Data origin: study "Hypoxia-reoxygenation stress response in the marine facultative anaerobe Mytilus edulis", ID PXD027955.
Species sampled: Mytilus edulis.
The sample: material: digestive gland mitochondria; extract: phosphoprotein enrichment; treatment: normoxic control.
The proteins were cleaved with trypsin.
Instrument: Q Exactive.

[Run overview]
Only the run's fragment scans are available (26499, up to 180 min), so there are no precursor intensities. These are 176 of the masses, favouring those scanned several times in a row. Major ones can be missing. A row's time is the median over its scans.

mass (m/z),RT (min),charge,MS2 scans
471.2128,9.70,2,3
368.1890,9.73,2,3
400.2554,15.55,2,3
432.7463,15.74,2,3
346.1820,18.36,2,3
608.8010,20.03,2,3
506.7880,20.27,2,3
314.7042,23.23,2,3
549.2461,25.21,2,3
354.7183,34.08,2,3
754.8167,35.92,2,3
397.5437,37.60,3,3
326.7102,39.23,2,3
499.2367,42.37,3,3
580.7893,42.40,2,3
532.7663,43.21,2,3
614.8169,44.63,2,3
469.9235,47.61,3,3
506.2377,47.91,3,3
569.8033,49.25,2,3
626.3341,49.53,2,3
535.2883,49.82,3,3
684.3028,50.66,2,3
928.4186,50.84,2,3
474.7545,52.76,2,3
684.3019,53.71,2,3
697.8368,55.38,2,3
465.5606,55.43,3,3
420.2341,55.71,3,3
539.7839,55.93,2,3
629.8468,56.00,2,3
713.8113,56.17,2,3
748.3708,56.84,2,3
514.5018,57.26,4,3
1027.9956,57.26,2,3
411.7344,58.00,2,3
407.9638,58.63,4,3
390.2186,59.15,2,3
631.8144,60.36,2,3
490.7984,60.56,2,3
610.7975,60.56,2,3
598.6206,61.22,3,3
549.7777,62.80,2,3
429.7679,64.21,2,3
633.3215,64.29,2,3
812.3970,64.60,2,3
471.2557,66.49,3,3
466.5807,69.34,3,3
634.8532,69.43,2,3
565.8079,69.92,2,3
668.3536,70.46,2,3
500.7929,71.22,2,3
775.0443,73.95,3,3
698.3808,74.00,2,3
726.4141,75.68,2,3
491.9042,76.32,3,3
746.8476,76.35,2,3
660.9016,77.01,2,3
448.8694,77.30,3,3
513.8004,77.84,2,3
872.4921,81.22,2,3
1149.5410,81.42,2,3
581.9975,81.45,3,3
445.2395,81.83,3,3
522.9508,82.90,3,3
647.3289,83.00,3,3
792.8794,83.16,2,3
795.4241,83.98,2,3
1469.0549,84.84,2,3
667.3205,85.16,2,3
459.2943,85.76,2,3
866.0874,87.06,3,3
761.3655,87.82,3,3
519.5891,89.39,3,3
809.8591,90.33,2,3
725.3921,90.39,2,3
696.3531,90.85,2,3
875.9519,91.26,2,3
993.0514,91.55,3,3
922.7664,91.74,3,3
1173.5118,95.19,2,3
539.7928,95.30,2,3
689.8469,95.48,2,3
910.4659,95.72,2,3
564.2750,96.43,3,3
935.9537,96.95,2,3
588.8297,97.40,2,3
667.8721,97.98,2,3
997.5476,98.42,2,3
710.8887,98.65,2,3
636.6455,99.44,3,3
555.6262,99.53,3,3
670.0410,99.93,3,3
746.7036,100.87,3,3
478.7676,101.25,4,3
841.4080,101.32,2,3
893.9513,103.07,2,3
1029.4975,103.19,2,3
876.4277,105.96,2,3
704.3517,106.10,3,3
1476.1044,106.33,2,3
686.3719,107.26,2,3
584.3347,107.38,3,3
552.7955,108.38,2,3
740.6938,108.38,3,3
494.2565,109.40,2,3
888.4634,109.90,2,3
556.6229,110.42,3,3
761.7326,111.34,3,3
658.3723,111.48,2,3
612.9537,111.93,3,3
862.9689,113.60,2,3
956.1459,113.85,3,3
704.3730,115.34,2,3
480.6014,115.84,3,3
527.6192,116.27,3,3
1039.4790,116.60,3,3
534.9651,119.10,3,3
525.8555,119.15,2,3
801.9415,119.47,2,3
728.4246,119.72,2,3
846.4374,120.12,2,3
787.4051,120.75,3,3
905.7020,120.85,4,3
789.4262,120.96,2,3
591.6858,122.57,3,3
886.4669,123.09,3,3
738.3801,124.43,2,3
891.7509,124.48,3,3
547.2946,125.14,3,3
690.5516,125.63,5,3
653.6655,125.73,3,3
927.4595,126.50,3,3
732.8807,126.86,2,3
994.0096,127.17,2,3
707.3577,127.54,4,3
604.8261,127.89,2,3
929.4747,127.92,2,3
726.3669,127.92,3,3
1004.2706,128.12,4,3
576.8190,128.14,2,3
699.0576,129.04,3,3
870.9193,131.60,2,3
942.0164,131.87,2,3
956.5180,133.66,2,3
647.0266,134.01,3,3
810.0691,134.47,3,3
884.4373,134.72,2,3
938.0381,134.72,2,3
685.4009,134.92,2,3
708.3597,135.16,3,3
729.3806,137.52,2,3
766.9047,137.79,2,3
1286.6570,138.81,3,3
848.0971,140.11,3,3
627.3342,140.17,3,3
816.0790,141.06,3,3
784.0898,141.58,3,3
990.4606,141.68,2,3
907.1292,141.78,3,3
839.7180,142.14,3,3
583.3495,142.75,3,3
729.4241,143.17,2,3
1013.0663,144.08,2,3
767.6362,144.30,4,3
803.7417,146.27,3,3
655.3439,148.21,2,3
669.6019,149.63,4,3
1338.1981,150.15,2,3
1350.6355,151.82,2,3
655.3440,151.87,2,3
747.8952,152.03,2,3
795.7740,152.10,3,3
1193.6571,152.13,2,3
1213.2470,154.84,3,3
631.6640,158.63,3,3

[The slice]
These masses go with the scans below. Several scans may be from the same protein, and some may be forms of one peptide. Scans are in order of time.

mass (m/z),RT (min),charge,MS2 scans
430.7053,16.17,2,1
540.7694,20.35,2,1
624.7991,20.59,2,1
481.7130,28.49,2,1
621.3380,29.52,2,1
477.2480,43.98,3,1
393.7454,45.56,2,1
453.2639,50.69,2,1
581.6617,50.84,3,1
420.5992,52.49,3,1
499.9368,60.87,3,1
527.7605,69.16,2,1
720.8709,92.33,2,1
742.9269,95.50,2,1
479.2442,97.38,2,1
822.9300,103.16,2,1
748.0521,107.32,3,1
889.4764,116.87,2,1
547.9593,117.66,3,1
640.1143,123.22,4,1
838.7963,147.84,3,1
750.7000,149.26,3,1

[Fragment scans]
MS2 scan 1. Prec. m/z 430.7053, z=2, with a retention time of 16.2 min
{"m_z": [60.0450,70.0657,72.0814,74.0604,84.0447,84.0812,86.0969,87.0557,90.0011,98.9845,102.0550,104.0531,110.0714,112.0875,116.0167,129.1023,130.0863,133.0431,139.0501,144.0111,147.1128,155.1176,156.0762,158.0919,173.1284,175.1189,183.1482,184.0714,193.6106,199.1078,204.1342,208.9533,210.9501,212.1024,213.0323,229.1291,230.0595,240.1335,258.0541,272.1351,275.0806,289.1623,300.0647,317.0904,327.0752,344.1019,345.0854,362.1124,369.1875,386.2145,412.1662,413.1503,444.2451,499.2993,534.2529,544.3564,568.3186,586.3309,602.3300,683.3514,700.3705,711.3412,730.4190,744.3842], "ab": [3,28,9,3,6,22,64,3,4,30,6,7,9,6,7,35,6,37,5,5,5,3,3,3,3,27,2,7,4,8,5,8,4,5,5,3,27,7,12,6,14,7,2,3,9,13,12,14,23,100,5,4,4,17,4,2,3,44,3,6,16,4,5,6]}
Putative IDs:
1. C(cam)NSLPNR (prob. 99%)
From: Vacuolar protein sorting-associated protein 29 (MEDL_41034, A0A8S3TBR9)
Peak assignments: y3 = 386.21, imm. L/I = 86.10, y5 = 586.33, a1 = 133.04, imm. P = 70.07, y1 = 175.12, y3-17 = 369.19, y4 = 499.30, y6 = 700.37, b3 = 362.11, b2 = 275.08, b3-18 = 344.10, b2-17 = 258.05, b3-17 = 345.09, y2 = 289.16, imm. R-17 = 112.09, y6-17 = 683.35, y2-17 = 272.14, internal PN = 212.10, imm. N = 87.06, y1-17 = 158.09, y5-18 = 568.32, imm. S = 60.05

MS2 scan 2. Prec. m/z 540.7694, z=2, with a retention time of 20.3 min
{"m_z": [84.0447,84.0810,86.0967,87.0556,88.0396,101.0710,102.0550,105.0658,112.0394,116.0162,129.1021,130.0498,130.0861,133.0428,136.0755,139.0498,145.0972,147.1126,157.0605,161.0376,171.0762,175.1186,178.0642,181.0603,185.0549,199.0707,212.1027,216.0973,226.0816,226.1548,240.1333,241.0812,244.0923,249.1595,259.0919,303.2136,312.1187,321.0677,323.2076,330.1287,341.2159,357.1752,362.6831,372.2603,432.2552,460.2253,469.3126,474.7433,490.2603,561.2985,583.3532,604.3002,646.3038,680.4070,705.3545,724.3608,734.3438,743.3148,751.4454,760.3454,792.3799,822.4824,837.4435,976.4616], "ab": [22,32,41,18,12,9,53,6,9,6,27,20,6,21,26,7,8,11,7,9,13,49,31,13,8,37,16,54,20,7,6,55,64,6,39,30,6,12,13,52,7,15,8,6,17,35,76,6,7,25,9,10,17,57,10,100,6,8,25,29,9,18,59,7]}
Putative IDs:
1. NEIYEEKR (prob. 99%)
From: fatty acid amide hydrolase (MEDL_43801, A0A8S3TKX3)
Peak assignments: y5 = 724.36, b2 = 244.09, y6 = 837.44, a2 = 216.10, imm. E = 102.06, y1 = 175.12, imm. L/I = 86.10, imm. K-17 = 84.08, y2 = 303.21, imm. Y = 136.08, y4 = 561.30, imm. E-18 = 84.04, b2-18 = 226.08, a1 = 87.06, y3 = 432.26, b3 = 357.18, y5(2+) = 362.68, y7-18(2+) = 474.74

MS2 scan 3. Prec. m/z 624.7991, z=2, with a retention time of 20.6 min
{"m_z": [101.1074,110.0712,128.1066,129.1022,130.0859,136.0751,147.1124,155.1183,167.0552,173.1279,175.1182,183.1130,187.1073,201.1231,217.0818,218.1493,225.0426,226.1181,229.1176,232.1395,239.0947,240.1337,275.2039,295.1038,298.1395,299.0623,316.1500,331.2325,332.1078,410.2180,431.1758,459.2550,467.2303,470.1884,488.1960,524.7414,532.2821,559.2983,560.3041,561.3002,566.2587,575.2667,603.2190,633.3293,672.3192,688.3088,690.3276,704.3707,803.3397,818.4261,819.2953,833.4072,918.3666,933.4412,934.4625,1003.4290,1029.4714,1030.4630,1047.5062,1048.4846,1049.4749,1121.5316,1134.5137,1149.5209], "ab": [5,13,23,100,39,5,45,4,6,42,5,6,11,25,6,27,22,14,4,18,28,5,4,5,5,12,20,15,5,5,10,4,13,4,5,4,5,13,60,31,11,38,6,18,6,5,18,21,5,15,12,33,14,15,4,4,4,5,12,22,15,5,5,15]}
Putative IDs:
1. VTDDKEDDLAK (prob. 99%)
From: PH-4 (MEDL_52365, A0A8S3U984)
Peak assignments: y1-18 = 129.10, y1 = 147.11, a2 = 173.13, y1-17 = 130.09, y10(2+) = 575.27, y2 = 218.15, b2 = 201.12, y9 = 1048.48, b3 = 316.15, y6 = 690.33, y7 = 818.43, y3 = 331.23, y8 = 933.44, y10 = 1149.52, b8 = 918.37, y8(2+) = 467.23, y10-18(2+) = 566.26, b4 = 431.18, y6-18 = 672.32, b2-18 = 183.11, internal TD = 217.08, b6 = 688.31, b3-18 = 298.14, internal DDKE = 488.20, internal TDD = 332.11, y9-18 = 1030.46, imm. K = 101.11, b7 = 803.34, internal DL = 229.12, y9(2+) = 524.74
Further peaks fit a co-eluting peptide: LSDVEATGKDGR (2+, m/z 624.32): y1 = 175.12, y2 = 232.14, y5 = 532.28, y6 = 633.33, y7 = 704.37, y8 = 833.41, y10 = 1047.51

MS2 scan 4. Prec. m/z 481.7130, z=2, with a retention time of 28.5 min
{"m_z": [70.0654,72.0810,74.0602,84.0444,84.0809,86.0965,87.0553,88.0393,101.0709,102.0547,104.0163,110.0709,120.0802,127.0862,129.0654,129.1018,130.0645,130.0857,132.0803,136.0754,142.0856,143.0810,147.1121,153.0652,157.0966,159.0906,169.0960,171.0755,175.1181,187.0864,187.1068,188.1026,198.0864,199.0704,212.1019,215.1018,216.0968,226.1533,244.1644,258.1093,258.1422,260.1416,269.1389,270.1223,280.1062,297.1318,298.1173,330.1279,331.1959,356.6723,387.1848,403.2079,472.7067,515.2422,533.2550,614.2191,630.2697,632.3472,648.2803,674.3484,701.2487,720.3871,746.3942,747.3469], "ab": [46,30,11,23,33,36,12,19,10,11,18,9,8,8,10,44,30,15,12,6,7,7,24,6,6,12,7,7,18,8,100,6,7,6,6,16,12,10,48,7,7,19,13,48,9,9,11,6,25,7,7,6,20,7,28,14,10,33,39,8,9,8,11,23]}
Putative IDs:
1. QWDSDSPK (prob. 99%)
From: fatty acid amide hydrolase (MEDL_43801, A0A8S3TKX3)
Peak assignments: y2 = 244.16, imm. P = 70.07, y1-18 = 129.10, y6 = 648.28, imm. K-17 = 84.08, y5 = 533.26, y3 = 331.20, y1 = 147.11, imm. Q-17 = 84.04, p-18(2+) = 472.71, imm. D = 88.04, y4-17(2+) = 215.10, y1-17 = 130.09, b5-18 = 614.22, imm. W = 159.09, b2-17 = 298.12, a1 = 101.07, y6-18 = 630.27, y2-18 = 226.15, b2-18 = 297.13, b6-18 = 701.25, y5-18 = 515.24

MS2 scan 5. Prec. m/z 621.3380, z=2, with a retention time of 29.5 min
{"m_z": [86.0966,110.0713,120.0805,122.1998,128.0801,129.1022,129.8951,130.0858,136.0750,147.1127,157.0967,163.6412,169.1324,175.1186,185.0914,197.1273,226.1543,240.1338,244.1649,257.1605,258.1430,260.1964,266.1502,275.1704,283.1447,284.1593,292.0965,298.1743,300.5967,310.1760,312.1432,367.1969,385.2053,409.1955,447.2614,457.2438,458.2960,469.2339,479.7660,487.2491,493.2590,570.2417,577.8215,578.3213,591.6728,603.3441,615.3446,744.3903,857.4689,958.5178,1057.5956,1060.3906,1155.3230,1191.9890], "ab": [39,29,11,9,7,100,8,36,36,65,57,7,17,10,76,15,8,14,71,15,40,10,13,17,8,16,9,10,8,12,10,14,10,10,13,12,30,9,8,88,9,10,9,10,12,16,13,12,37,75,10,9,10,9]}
Putative IDs:
1. SPVTLEKPDQK (prob. 99%)
From: NADH-cytochrome b5 reductase (MEDL_24810, A0A8S3RX71)
Peak assignments: y1-18 = 129.10, y4 = 487.25, b2 = 185.09, y8 = 958.52, y1 = 147.11, a2 = 157.10, y2-17 = 258.14, imm. L/I = 86.10, y7 = 857.47, y1-17 = 130.09, internal PV-28 = 169.13, y2 = 275.17, b3 = 284.16, y2-18 = 257.16, internal PV = 197.13, b4-18 = 367.20, y5 = 615.34, b3-18 = 266.15, y6 = 744.39, y10(2+) 13C = 578.32, b4 = 385.21, internal PVT = 298.17, y10(2+) = 577.82, y4-18 = 469.23, internal KP = 226.15, y8(2+) = 479.77

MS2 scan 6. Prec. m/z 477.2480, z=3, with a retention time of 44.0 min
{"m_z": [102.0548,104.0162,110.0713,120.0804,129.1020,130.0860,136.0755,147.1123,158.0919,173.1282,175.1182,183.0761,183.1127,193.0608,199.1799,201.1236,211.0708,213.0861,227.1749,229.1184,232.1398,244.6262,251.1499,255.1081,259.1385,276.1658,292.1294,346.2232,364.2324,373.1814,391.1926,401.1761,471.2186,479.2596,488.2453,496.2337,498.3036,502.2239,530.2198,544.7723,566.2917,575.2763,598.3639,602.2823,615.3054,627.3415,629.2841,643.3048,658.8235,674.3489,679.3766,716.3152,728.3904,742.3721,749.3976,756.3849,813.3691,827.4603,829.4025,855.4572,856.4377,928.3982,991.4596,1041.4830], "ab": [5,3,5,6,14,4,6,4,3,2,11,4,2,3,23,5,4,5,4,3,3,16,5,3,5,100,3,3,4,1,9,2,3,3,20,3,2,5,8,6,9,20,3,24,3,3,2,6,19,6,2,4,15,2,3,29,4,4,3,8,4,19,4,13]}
Putative IDs:
1. LIDREEVSPDTR (prob. 99%)
From: NADH-cytochrome b5 reductase (MEDL_24810, A0A8S3RX71)
Peak assignments: y2 = 276.17, b6 = 756.38, y10(2+) = 602.28, a2 = 199.18, y5 = 575.28, y4 = 488.25, y11(2+) = 658.82, y4(2+) = 244.63, a6 = 728.39, y1 = 175.12, y3 = 391.19, b7 = 855.46, internal DREE = 530.22, y6 = 674.35, y9(2+) = 544.77, y2-17 = 259.14, internal PD = 213.09, internal ID-28 = 201.12, imm. E = 102.05, a7 = 827.46, b2 = 227.17, b5 = 627.34, y1-17 = 158.09, internal ID = 229.12, y4-17 = 471.22, b4 = 498.30, internal DRE = 401.18, y3-18 = 373.18

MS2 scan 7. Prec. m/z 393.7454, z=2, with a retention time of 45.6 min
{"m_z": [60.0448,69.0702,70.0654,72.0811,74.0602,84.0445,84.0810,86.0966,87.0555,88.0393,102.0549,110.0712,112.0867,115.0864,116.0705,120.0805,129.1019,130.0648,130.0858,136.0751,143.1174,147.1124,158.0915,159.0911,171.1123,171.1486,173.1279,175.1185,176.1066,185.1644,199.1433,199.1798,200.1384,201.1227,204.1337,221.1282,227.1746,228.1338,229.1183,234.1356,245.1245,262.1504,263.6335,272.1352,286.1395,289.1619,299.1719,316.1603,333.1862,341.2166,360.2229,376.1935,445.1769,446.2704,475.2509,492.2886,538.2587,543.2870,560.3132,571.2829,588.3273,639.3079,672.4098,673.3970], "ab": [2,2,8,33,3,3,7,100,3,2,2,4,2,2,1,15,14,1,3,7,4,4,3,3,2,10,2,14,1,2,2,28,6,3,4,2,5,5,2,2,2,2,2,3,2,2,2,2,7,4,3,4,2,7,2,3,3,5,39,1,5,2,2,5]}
Putative IDs:
1. LINIASR (prob. 99%)
From: Large ribosomal subunit protein bL17m (MEDL_42786, A0A8S3TEI0)
Peak assignments: imm. L/I = 86.10, y5 = 560.31, a2 = 199.18, y1 = 175.12, y3 = 333.19, y4 = 446.27, internal IN-28 = 200.14, b2 = 227.17, y5-17 = 543.29, internal IN = 228.13, y6 = 673.40, b3 = 341.22, y1-17 = 158.09, imm. N = 87.06, y3-17 = 316.16, imm. R-17 = 112.09, y2-17 = 245.12, imm. S = 60.04, y2 = 262.15, internal NIA = 299.17

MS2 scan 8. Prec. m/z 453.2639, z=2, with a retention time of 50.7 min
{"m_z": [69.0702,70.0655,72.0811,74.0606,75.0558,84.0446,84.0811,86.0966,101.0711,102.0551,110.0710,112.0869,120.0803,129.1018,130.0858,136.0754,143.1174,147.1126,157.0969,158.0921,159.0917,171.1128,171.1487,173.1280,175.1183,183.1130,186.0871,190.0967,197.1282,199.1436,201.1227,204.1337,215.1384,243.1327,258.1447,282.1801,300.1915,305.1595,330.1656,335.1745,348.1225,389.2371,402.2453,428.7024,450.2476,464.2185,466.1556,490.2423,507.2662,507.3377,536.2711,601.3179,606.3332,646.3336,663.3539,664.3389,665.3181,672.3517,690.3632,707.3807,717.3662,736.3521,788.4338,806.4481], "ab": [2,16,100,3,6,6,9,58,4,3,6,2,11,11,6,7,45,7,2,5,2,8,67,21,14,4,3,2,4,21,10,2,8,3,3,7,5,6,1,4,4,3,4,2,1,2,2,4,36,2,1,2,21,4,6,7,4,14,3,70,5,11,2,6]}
Putative IDs:
1. VVTVGQFR (prob. 99%)
From: Vacuolar protein sorting-associated protein 29 (MEDL_41034, A0A8S3TBR9)
Peak assignments: imm. V = 72.08, y6 = 707.38, a2 = 171.15, y4 = 507.27, internal VT-28 = 173.13, b2 = 199.14, y5 = 606.33, y1 = 175.12, imm. F = 120.08, internal VG-28 = 129.10, internal VT = 201.12, b3-18 = 282.18, y7 = 806.45, imm. Q-17 = 84.04, y2-17 = 305.16, b3 = 300.19, y1-17 = 158.09, internal VT-18 = 183.11, y4-17 = 490.24, imm. Q = 101.07, imm. T = 74.06, internal TVG = 258.14, internal GQ = 186.09, y7-18 = 788.43, imm. R-17 = 112.09, internal VG = 157.10, y3 = 450.25

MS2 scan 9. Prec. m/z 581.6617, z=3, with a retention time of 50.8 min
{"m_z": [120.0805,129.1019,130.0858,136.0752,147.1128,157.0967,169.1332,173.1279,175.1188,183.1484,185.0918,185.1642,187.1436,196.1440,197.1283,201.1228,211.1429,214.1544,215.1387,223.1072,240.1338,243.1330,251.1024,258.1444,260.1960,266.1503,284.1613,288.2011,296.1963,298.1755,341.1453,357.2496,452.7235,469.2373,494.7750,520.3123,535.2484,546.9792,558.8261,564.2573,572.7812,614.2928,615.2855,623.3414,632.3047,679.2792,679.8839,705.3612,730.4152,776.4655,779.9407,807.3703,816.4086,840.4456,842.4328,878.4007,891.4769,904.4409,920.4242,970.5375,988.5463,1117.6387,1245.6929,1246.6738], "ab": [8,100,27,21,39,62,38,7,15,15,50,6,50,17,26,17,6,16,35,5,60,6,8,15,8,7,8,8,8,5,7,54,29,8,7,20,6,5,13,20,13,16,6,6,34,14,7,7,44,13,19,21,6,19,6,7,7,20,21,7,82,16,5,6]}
Relative to scan 5, this peptide measures about 501.30 Da heavier. Shared peaks include that scan's b2, b3 and y1. Moved by the same mass, divided by the ion's charge: scan 5's y2 to 776.47 (y6 here), y4 to 988.55 (y8 here), y6 to 1245.69 (y10 here), y8(2+) to 730.42 (y12(2+) here).
Putative IDs:
1. SPVTLEKPDQKYPLK (prob. 99%)
From: NADH-cytochrome b5 reductase (MEDL_24810, A0A8S3RX71)
Peak assignments: y1-18 = 129.10, y8 = 988.55, a2 = 157.10, internal EK-18 = 240.13, y3 = 357.25, internal TL-28 = 187.14, b2 = 185.09, y12(2+) = 730.42, y1 = 147.11, internal PV-28 = 169.13, internal TL = 215.14, internal PDQKY = 632.30, y1-17 = 130.09, internal PV = 197.13, imm. Y = 136.08, y4 = 520.31, y13(2+) = 779.94, internal VT = 201.12, internal PL-28 = 183.15, internal EK = 258.14, y6 = 776.47, y9(2+) = 558.83, y2 = 260.20, internal KPDQ = 469.24, b3 = 284.16, internal PDQ = 341.15, internal VT-28 = 173.13, y8(2+) = 494.78, y7 = 891.48, b3-18 = 266.15, y11(2+) = 679.88, y8-18 = 970.54, internal LE = 243.13, internal PL = 211.14, internal DQKY = 535.25, y10(2+) = 623.34, internal PVT = 298.18, y10 = 1245.69

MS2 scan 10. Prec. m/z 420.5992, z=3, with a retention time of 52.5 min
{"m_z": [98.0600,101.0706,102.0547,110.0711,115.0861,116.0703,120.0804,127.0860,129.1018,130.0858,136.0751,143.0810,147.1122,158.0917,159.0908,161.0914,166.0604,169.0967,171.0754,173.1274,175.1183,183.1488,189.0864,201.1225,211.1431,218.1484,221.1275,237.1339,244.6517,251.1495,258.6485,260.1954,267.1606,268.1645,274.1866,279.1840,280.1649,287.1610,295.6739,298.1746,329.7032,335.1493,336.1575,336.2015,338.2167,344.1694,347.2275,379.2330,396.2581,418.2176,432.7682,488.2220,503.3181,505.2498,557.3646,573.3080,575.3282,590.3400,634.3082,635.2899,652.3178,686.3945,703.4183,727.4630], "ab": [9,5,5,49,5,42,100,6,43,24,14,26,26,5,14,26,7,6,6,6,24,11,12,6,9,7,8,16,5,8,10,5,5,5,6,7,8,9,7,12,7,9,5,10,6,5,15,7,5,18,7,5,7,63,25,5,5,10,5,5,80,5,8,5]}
Putative IDs:
1. KGPLHGIPISLK (prob. 99%)
From: fatty acid amide hydrolase (MEDL_43801, A0A8S3TKX3)
Peak assignments: imm. H = 110.07, y1-18 = 129.10, y1 = 147.11, y5 = 557.36, y1-17 = 130.09, y3 = 347.23, internal PIS = 298.17, b6 = 590.34, b5-17(2+) = 258.65, b6-17(2+) = 287.16, internal PIS-18 = 280.16, b7 = 703.42, b6(2+) = 295.67, y8(2+) = 432.77, y5(2+) = 279.18, b4-17 = 379.23, b2-17 = 169.10, y7 = 727.46, internal GPL = 268.16, b5(2+) = 267.16, y2 = 260.20, b6-17 = 573.31, b4 = 396.26, b7-17 = 686.39

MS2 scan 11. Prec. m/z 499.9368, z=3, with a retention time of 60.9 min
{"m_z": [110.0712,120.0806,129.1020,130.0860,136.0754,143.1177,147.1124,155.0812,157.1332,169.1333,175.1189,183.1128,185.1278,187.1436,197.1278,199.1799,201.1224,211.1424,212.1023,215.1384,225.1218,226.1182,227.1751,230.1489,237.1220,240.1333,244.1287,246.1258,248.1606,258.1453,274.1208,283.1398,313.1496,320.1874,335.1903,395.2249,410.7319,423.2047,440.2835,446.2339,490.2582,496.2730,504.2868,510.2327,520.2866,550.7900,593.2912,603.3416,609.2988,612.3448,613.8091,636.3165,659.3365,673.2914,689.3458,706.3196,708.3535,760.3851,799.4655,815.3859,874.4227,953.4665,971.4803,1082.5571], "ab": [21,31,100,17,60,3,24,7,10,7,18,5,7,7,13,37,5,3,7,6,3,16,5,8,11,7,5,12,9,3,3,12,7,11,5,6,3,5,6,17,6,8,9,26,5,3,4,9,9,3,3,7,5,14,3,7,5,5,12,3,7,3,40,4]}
Putative IDs:
1. LIGDKPNTYTFTK (prob. 99%)
From: Fatty acyl-CoA reductase (MEDL_39053, A0A8S3T3I4)
Peak assignments: y1-18 = 129.10, imm. Y = 136.08, y8 = 971.48, a2 = 199.18, imm. F = 120.08, y1 = 147.11, y1-17 = 130.09, y2 = 248.16, y4 = 496.27, y2-18 = 230.15, internal PNT = 313.15, y11(2+) = 636.32, y7 = 874.42, y3 = 395.22, y6 = 760.39, b2 = 227.18, y5 = 659.34, y9-17 = 1082.56, y8-18 = 953.47

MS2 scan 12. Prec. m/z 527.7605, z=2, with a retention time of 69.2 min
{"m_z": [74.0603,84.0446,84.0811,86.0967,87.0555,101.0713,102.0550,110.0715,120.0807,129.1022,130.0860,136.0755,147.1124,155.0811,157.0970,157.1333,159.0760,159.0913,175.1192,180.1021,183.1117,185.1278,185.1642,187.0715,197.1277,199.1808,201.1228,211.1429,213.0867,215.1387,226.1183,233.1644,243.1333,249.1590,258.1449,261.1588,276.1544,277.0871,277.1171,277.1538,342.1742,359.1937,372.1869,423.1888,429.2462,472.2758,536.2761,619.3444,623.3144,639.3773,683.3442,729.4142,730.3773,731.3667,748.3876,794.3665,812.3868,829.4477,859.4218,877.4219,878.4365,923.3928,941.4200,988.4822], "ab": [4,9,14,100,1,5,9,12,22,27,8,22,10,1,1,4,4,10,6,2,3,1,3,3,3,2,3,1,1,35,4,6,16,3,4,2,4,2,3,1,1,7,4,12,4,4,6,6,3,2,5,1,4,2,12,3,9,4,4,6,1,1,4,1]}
Putative IDs:
1. LEEFLM(ox)EK (prob. 99%)
From: fatty acid amide hydrolase (MEDL_43801, A0A8S3TKX3)
Peak assignments: imm. L/I = 86.10, a2 = 215.14, y1-18 = 129.10, imm. F = 120.08, b2 = 243.13, imm. K-17 = 84.08, y6-64 = 748.39, y3 = 423.19, y1 = 147.11, imm. E = 102.06, y6 = 812.39, imm. E-18 = 84.04, y1-17 = 130.09, y3-64 = 359.19, y7-64 = 877.42, y4 = 536.28, y5-64 = 619.34, internal FL-28 = 233.16, y5 = 683.34, y4-64 = 472.28, y7 = 941.42, y2-18 = 258.14, y2 = 276.15, y6-18 = 794.37, internal EF = 277.12, internal M(ox)E = 277.09, internal FL = 261.16, y5(2+) = 342.17

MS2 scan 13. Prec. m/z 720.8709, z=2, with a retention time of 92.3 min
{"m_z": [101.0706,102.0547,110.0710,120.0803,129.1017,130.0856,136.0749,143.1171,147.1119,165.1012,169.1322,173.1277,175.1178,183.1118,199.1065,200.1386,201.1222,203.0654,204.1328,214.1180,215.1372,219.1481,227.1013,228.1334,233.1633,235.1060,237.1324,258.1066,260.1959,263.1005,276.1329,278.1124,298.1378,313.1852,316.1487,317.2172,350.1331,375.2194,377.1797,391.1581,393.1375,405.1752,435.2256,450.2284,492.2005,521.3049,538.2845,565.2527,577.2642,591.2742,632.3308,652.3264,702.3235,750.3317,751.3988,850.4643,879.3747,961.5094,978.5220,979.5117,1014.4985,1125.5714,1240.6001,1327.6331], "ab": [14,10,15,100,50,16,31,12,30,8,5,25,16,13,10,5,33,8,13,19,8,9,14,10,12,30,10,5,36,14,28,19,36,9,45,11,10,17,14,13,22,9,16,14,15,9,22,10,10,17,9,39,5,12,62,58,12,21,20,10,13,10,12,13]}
Putative IDs:
1. LSDFQVVNYDIK (prob. 99%)
From: PH-4 (MEDL_52365, A0A8S3U984)
Peak assignments: imm. F = 120.08, y6 = 751.40, y7 = 850.46, y1-18 = 129.10, b3 = 316.15, y5 = 652.33, b3-18 = 298.14, y2 = 260.20, b2 = 201.12, imm. Y = 136.07, y1 = 147.11, internal DF-28 = 235.11, internal FQ = 276.13, a2 = 173.13, internal NYD = 393.14, y4 = 538.28, y8 = 978.52, internal NY = 278.11, internal VN = 214.12, y3 = 375.22, b5 = 591.27, y1-17 = 130.09, imm. Q = 101.07, internal DF = 263.10, internal VNY = 377.18, internal DFQ = 391.16, b2-18 = 183.11, y11 = 1327.63, y10 = 1240.60, internal SDF = 350.13, internal QV = 228.13, internal VVN = 313.19, internal SD = 203.07, internal QV-28 = 200.14
Further peaks fit a co-eluting peptide: IFDPTM(ox)SVC(cam)NVENADSSTR (3+, m/z 720.32): y1 = 175.12, y4 = 450.23, y5 = 565.25, y7 = 750.33, y8 = 879.37

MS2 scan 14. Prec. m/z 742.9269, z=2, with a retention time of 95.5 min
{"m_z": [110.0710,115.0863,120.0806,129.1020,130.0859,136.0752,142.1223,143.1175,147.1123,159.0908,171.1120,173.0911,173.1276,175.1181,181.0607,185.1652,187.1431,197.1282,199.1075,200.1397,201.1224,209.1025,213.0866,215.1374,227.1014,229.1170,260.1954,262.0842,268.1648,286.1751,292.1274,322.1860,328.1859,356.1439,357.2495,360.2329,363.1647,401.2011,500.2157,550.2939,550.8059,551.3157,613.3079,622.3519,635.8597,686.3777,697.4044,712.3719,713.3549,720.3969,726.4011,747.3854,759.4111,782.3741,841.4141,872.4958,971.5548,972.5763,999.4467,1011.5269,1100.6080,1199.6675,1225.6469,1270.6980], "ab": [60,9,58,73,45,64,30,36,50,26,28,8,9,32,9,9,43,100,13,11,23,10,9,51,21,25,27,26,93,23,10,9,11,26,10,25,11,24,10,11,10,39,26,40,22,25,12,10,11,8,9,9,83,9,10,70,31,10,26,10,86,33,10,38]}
Putative IDs:
1. ITAVEVLHAYQIK (prob. 99%)
From: fatty acid amide hydrolase (MEDL_43801, A0A8S3TKX3)
Peak assignments: b2-18 = 197.13, b3-18 = 268.16, y9 = 1100.61, y6 = 759.41, y1-18 = 129.10, y7 = 872.50, imm. Y = 136.08, imm. H = 110.07, b2 = 215.14, y1 = 147.11, y1-17 = 130.09, a2 = 187.14, y5 = 622.35, y4 = 551.32, y11 = 1270.70, internal AV-28 = 143.12, y10 = 1199.67, y8 = 971.55, internal AV = 171.11, y2 = 260.20, y12(2+) = 686.38, internal VE = 229.12, internal TAVE = 401.20, b3 = 286.18, internal VE-28 = 201.12, y11(2+) = 635.86, internal VEV = 328.19, internal AYQ = 363.16, y9(2+) = 550.81, internal YQ = 292.13, internal HA = 209.10, b11 = 1225.65, internal LHA = 322.19, internal TA = 173.09

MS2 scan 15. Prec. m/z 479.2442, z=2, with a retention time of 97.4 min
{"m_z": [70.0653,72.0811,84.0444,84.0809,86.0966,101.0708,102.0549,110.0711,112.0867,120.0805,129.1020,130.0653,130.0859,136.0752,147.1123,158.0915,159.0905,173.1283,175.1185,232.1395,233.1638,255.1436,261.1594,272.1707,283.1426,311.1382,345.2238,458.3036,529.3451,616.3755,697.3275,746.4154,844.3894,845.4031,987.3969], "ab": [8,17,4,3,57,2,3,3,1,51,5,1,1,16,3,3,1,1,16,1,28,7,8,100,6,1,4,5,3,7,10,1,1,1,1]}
Putative IDs:
1. LFYFDPR (prob. 95%)
From: Fatty acyl-CoA reductase (MEDL_39053, A0A8S3T3I4)
Peak assignments: y2 = 272.17, imm. L/I = 86.10, imm. F = 120.08, a2 = 233.16, y1 = 175.12, imm. Y = 136.08, y5 = 697.33, b2 = 261.16, imm. P = 70.07, y2-17 = 255.14, internal FY-28 = 283.14, y1-17 = 158.09, imm. R-17 = 112.09, internal FY = 311.14, y6 = 844.39

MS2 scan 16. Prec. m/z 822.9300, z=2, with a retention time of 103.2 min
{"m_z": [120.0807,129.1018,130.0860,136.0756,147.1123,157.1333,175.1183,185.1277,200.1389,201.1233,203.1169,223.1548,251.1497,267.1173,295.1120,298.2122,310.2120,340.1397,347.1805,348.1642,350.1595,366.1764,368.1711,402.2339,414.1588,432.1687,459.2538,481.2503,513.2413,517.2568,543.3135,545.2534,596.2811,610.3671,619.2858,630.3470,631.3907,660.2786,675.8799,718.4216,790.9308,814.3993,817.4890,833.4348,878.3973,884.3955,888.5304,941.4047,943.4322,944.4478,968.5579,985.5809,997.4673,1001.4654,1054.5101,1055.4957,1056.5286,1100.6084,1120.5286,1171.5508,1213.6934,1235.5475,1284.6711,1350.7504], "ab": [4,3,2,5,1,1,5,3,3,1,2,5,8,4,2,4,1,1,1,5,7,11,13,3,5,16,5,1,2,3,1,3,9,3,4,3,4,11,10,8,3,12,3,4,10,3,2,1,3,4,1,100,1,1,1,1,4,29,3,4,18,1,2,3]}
Putative IDs:
1. M(ox)FHLDPAVSPVLFR (prob. 99%)
From: fatty acid amide hydrolase (MEDL_43801, A0A8S3TKX3)
Peak assignments: y9 = 985.58, y10 = 1100.61, y11 = 1213.69, b3 = 432.17, b3-64 = 368.17, b5 = 660.28, internal HLD = 366.18, y12(2+) = 675.88, b5-64 = 596.28, y6 = 718.42, internal HL = 251.15, y1 = 175.12, b3-18 = 414.16, internal HL-28 = 223.15, imm. F = 120.08, a2 = 267.12, y5 = 631.39, a4 = 517.26, y7 = 817.49, b4 = 545.25, y12 = 1350.75, p-64(2+) = 790.93, b2 = 295.11, y8 = 888.53, internal FHLD = 513.24, y9-17 = 968.56, internal PVL = 310.21
Further peaks fit a co-eluting peptide: AILLDLEPGTM(ox)DSVR (2+, m/z 823.43): b2 = 185.13, b3 = 298.21, y8 = 878.40, y10 = 1120.53, y11 = 1235.55

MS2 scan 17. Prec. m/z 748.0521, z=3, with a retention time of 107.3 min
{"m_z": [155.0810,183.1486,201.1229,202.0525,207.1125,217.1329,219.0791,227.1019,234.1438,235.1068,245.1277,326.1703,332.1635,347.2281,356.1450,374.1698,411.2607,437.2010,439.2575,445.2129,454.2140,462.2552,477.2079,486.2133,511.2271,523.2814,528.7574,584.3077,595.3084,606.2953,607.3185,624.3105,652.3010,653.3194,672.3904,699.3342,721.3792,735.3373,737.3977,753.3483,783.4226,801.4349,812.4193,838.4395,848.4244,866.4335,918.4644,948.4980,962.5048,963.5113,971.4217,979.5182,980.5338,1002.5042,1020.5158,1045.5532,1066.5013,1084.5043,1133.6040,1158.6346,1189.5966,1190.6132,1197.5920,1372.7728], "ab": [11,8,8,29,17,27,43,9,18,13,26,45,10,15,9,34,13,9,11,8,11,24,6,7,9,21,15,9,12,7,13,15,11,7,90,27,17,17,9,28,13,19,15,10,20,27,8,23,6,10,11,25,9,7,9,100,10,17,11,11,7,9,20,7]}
Putative IDs: unknown

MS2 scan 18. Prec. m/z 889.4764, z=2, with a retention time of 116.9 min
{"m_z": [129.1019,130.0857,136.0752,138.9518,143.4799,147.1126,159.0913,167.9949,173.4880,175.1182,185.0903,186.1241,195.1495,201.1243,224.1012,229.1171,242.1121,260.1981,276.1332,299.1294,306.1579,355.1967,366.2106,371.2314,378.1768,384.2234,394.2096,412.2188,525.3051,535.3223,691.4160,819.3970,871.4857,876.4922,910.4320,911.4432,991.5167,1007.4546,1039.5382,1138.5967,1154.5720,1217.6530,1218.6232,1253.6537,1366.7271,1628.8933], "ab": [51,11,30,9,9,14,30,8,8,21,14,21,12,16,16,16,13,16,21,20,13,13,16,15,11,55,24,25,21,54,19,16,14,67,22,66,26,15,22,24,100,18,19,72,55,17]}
Putative IDs:
1. GPSGLLVYDGQGVFQIK (prob. 99%)
From: NADH-cytochrome b5 reductase (MEDL_24810, A0A8S3RX71)
Peak assignments: y10 = 1154.57, y11 = 1253.65, y8 = 876.49, a5 = 384.22, y12 = 1366.73, y4 = 535.32, y1-18 = 129.10, imm. Y = 136.08, y9 = 991.52, b5 = 412.22, b5-18 = 394.21, internal FQ = 276.13, b6 = 525.31, b4 = 299.13, y6 = 691.42, b3-18 = 224.10, y2 = 260.20, y3-17 = 371.23, internal PS = 185.09, y1 = 147.11, b3 = 242.11, internal PSGL = 355.20, y1-17 = 130.09

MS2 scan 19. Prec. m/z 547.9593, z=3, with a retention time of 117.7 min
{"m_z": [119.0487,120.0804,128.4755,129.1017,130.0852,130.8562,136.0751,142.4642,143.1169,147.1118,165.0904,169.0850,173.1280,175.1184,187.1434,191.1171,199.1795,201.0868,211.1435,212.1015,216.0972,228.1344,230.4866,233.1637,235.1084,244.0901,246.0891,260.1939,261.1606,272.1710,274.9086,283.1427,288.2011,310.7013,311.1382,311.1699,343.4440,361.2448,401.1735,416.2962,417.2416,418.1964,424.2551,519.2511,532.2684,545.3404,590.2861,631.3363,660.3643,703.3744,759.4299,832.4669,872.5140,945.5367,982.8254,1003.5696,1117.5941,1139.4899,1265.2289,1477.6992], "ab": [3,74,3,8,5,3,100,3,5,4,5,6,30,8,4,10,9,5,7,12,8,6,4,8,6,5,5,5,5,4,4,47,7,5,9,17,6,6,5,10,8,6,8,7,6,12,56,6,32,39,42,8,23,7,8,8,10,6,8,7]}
Putative IDs:
1. YFLTNMLVDELRK (prob. 99%)
From: Large ribosomal subunit protein bL17m (MEDL_42786, A0A8S3TEI0)
Peak assignments: imm. Y = 136.08, imm. F = 120.08, a2 = 283.14, y6 = 759.43, y5 = 660.36, y7 = 872.51, y4 = 545.34, y9 = 1117.59, y3 = 416.30, b2 = 311.14, internal FL-28 = 233.16, internal TN = 216.10, y8 = 1003.57, y1-18 = 129.10, internal NM = 246.09, y1-17 = 130.09, internal FL = 261.16, y1 = 147.11

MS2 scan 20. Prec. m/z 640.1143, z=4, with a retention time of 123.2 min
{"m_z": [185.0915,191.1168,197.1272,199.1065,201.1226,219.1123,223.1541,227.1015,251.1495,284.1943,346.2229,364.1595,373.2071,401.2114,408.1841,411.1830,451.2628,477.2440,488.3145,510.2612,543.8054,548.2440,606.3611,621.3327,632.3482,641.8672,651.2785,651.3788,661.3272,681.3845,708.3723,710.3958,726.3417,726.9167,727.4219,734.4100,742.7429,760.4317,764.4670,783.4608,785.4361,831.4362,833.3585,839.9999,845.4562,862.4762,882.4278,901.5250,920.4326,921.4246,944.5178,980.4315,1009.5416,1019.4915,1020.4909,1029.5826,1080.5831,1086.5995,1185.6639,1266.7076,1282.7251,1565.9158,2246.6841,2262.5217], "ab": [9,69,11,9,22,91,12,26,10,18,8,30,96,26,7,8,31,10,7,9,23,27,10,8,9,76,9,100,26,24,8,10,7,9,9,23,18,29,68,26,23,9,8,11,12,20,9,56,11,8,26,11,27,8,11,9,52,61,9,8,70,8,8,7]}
Putative IDs:
1. FALPSPEHILGLPVGQHIYLTVR (prob. 99%)
From: NADH-cytochrome b5 reductase (MEDL_24810, A0A8S3RX71)
Peak assignments: y5 = 651.38, b2 = 219.11, y11(2+) = 641.87, y11 = 1282.73, a2 = 191.12, y6 = 764.47, y9 = 1086.60, y7 = 901.53, y7(2+) = 451.26, internal PEH = 364.16, internal PSPEH = 548.24, internal PE = 227.10, y14(2+) = 783.46, internal PSPEHI = 661.33, y18(3+) = 681.38, y9(2+) = 543.81, internal TV = 201.12, internal ILG = 284.19, y20(3+) = 742.74, internal HI-28 = 223.15, internal PV = 197.13, y15(2+) = 840.00, internal PEHI = 477.24, internal HI = 251.15, y19(3+) = 710.40, internal PVGQHI = 632.35, internal PS = 185.09, b14-18(2+) = 727.42, y13(2+) = 726.92, y8 = 1029.58, y10 = 1185.66, internal PE-28 = 199.11, y14 = 1565.92, internal PSPE = 411.18, y4 = 488.31

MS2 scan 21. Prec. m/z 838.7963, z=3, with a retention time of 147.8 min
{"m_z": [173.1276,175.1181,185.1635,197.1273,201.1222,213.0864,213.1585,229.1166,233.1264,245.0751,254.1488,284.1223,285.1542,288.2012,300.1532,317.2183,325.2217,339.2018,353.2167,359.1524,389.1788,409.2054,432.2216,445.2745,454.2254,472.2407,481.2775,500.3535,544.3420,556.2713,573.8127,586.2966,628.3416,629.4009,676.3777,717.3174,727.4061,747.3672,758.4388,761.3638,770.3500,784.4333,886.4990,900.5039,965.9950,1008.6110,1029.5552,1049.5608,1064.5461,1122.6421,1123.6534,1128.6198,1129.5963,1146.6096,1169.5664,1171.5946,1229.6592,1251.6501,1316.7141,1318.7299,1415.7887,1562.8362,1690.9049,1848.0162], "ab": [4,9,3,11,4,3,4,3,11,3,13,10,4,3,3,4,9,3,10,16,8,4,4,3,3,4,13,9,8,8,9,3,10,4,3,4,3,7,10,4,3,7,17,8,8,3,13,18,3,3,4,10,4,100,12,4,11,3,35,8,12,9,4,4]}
Putative IDs:
1. DSVGLPVGVQFVGLPYQEELVLR (prob. 90%)
From: a variant or close relative of fatty acid amide hydrolase (MEDL_43801, A0A8S3TKX3)
Peak assignments: y9 = 1146.61, y11 = 1316.71, y8 = 1049.56, y7 = 886.50, b4 = 359.15, internal PVG = 254.15, internal PVGVQ = 481.28, y12 = 1415.79, internal PV = 197.13, b3-18 = 284.12, y6 = 758.44, internal PVGV = 353.22, internal PVGVQF = 628.34, y9-18 = 1128.62, y1 = 175.12, y4 = 500.35, y13 = 1562.84, y9(2+) = 573.81, internal GVQ = 285.15, internal LV = 213.16, y14 = 1690.90, y9-17 = 1129.60, y5 = 629.40, internal GVQF = 432.22, b5 = 472.24, y2 = 288.20, b5-18 = 454.23, internal LV-28 = 185.16
Further peaks fit a co-eluting peptide: WTTDNVLNTEITVEDQIVQGLK (3+, m/z 839.44): y3 = 317.22, b3 = 389.18, y4 = 445.27, y5 = 544.34, b6 = 717.32, y9 = 1029.56

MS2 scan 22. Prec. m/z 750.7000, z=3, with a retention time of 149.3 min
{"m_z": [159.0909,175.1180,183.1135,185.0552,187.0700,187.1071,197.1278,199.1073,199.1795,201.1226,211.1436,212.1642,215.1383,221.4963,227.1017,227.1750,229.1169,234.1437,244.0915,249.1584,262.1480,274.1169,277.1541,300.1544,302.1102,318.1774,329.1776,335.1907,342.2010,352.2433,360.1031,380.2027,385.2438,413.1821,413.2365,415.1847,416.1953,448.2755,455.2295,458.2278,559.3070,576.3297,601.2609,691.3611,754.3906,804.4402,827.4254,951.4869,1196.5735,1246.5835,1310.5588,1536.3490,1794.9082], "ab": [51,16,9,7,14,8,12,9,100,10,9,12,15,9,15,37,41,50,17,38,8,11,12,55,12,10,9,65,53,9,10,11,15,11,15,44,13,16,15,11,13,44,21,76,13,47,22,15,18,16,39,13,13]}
Putative IDs:
1. LIDALDWLDDEM(ox)LDQITSK (prob. 99%)
From: Fatty acyl-CoA reductase (MEDL_39053, A0A8S3T3I4)
Peak assignments: a2 = 199.18, y6 = 691.36, y3 = 335.19, internal IDA = 300.15, b3 = 342.20, imm. W = 159.09, y2 = 234.14, y7 = 804.44, y5 = 576.33, internal ID = 229.12, y11 = 1310.56, b2 = 227.18, b7 = 827.43, internal DQ = 244.09, y4 = 448.28, b4 = 413.24, internal IT = 215.14, y8 = 951.49, a4 = 385.24, internal DA = 187.07, y5-17 = 559.31, internal DW = 302.11, internal IT-18 = 197.13, internal DW-28 = 274.12, internal DDE = 360.10, internal ID-28 = 201.12

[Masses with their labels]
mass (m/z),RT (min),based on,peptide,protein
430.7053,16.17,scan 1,C(cam)NSLPNR,Vacuolar protein sorting-associated protein 29 (A0A8S3TBR9)
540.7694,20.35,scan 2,NEIYEEKR,fatty acid amide hydrolase (A0A8S3TKX3)
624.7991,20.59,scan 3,VTDDKEDDLAK,PH-4 (A0A8S3U984)
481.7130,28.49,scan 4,QWDSDSPK,fatty acid amide hydrolase (A0A8S3TKX3)
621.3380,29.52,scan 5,SPVTLEKPDQK,NADH-cytochrome b5 reductase (A0A8S3RX71)
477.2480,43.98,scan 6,LIDREEVSPDTR,NADH-cytochrome b5 reductase (A0A8S3RX71)
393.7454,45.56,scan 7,LINIASR,Large ribosomal subunit protein bL17m (A0A8S3TEI0)
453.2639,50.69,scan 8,VVTVGQFR,Vacuolar protein sorting-associated protein 29 (A0A8S3TBR9)
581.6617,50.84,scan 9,SPVTLEKPDQKYPLK,NADH-cytochrome b5 reductase (A0A8S3RX71)
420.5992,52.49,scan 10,KGPLHGIPISLK,fatty acid amide hydrolase (A0A8S3TKX3)
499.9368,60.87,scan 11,LIGDKPNTYTFTK,Fatty acyl-CoA reductase (A0A8S3T3I4)
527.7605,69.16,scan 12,LEEFLM(ox)EK,fatty acid amide hydrolase (A0A8S3TKX3)
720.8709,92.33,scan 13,LSDFQVVNYDIK,PH-4 (A0A8S3U984)
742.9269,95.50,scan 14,ITAVEVLHAYQIK,fatty acid amide hydrolase (A0A8S3TKX3)
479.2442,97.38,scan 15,LFYFDPR,Fatty acyl-CoA reductase (A0A8S3T3I4)
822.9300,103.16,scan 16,M(ox)FHLDPAVSPVLFR,fatty acid amide hydrolase (A0A8S3TKX3)
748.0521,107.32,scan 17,unassigned,-
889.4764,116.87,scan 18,GPSGLLVYDGQGVFQIK,NADH-cytochrome b5 reductase (A0A8S3RX71)
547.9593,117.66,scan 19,YFLTNMLVDELRK,Large ribosomal subunit protein bL17m (A0A8S3TEI0)
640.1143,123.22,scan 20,FALPSPEHILGLPVGQHIYLTVR,NADH-cytochrome b5 reductase (A0A8S3RX71)
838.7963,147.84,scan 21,DSVGLPVGVQFVGLPYQEELVLR,a variant or close relative of fatty acid amide hydrolase (A0A8S3TKX3)
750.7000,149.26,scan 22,LIDALDWLDDEM(ox)LDQITSK,Fatty acyl-CoA reductase (A0A8S3T3I4)

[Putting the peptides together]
- Scans 1 and 8: 2 peptides of Vacuolar protein sorting-associated protein 29 (MEDL_41034, A0A8S3TBR9). These scans cover residues 15-21 and 74-81 of its 185 residues.
- Scans 2, 4, 10, 12, 14, 16 and 21: 7 peptides of fatty acid amide hydrolase (MEDL_43801, A0A8S3TKX3) or of its close relatives.
- Scans 3 and 13: 2 peptides of PH-4 (MEDL_52365, A0A8S3U984). These scans cover residues 235-246 and 363-373 of its 393 residues.
- Scans 5, 6, 9, 18 and 20: 5 peptides of NADH-cytochrome b5 reductase (MEDL_24810, A0A8S3RX71). These scans cover residues 37-63, 67-89 and 149-165 of its 306 residues.
- Scans 7 and 19: 2 peptides of Large ribosomal subunit protein bL17m (MEDL_42786, A0A8S3TEI0). These scans cover residues 61-67 and 146-158 of its 213 residues.
- Scans 11, 15 and 22: 3 peptides of Fatty acyl-CoA reductase (MEDL_39053, A0A8S3T3I4). These scans cover residues 198-229 and 441-447 of its 536 residues.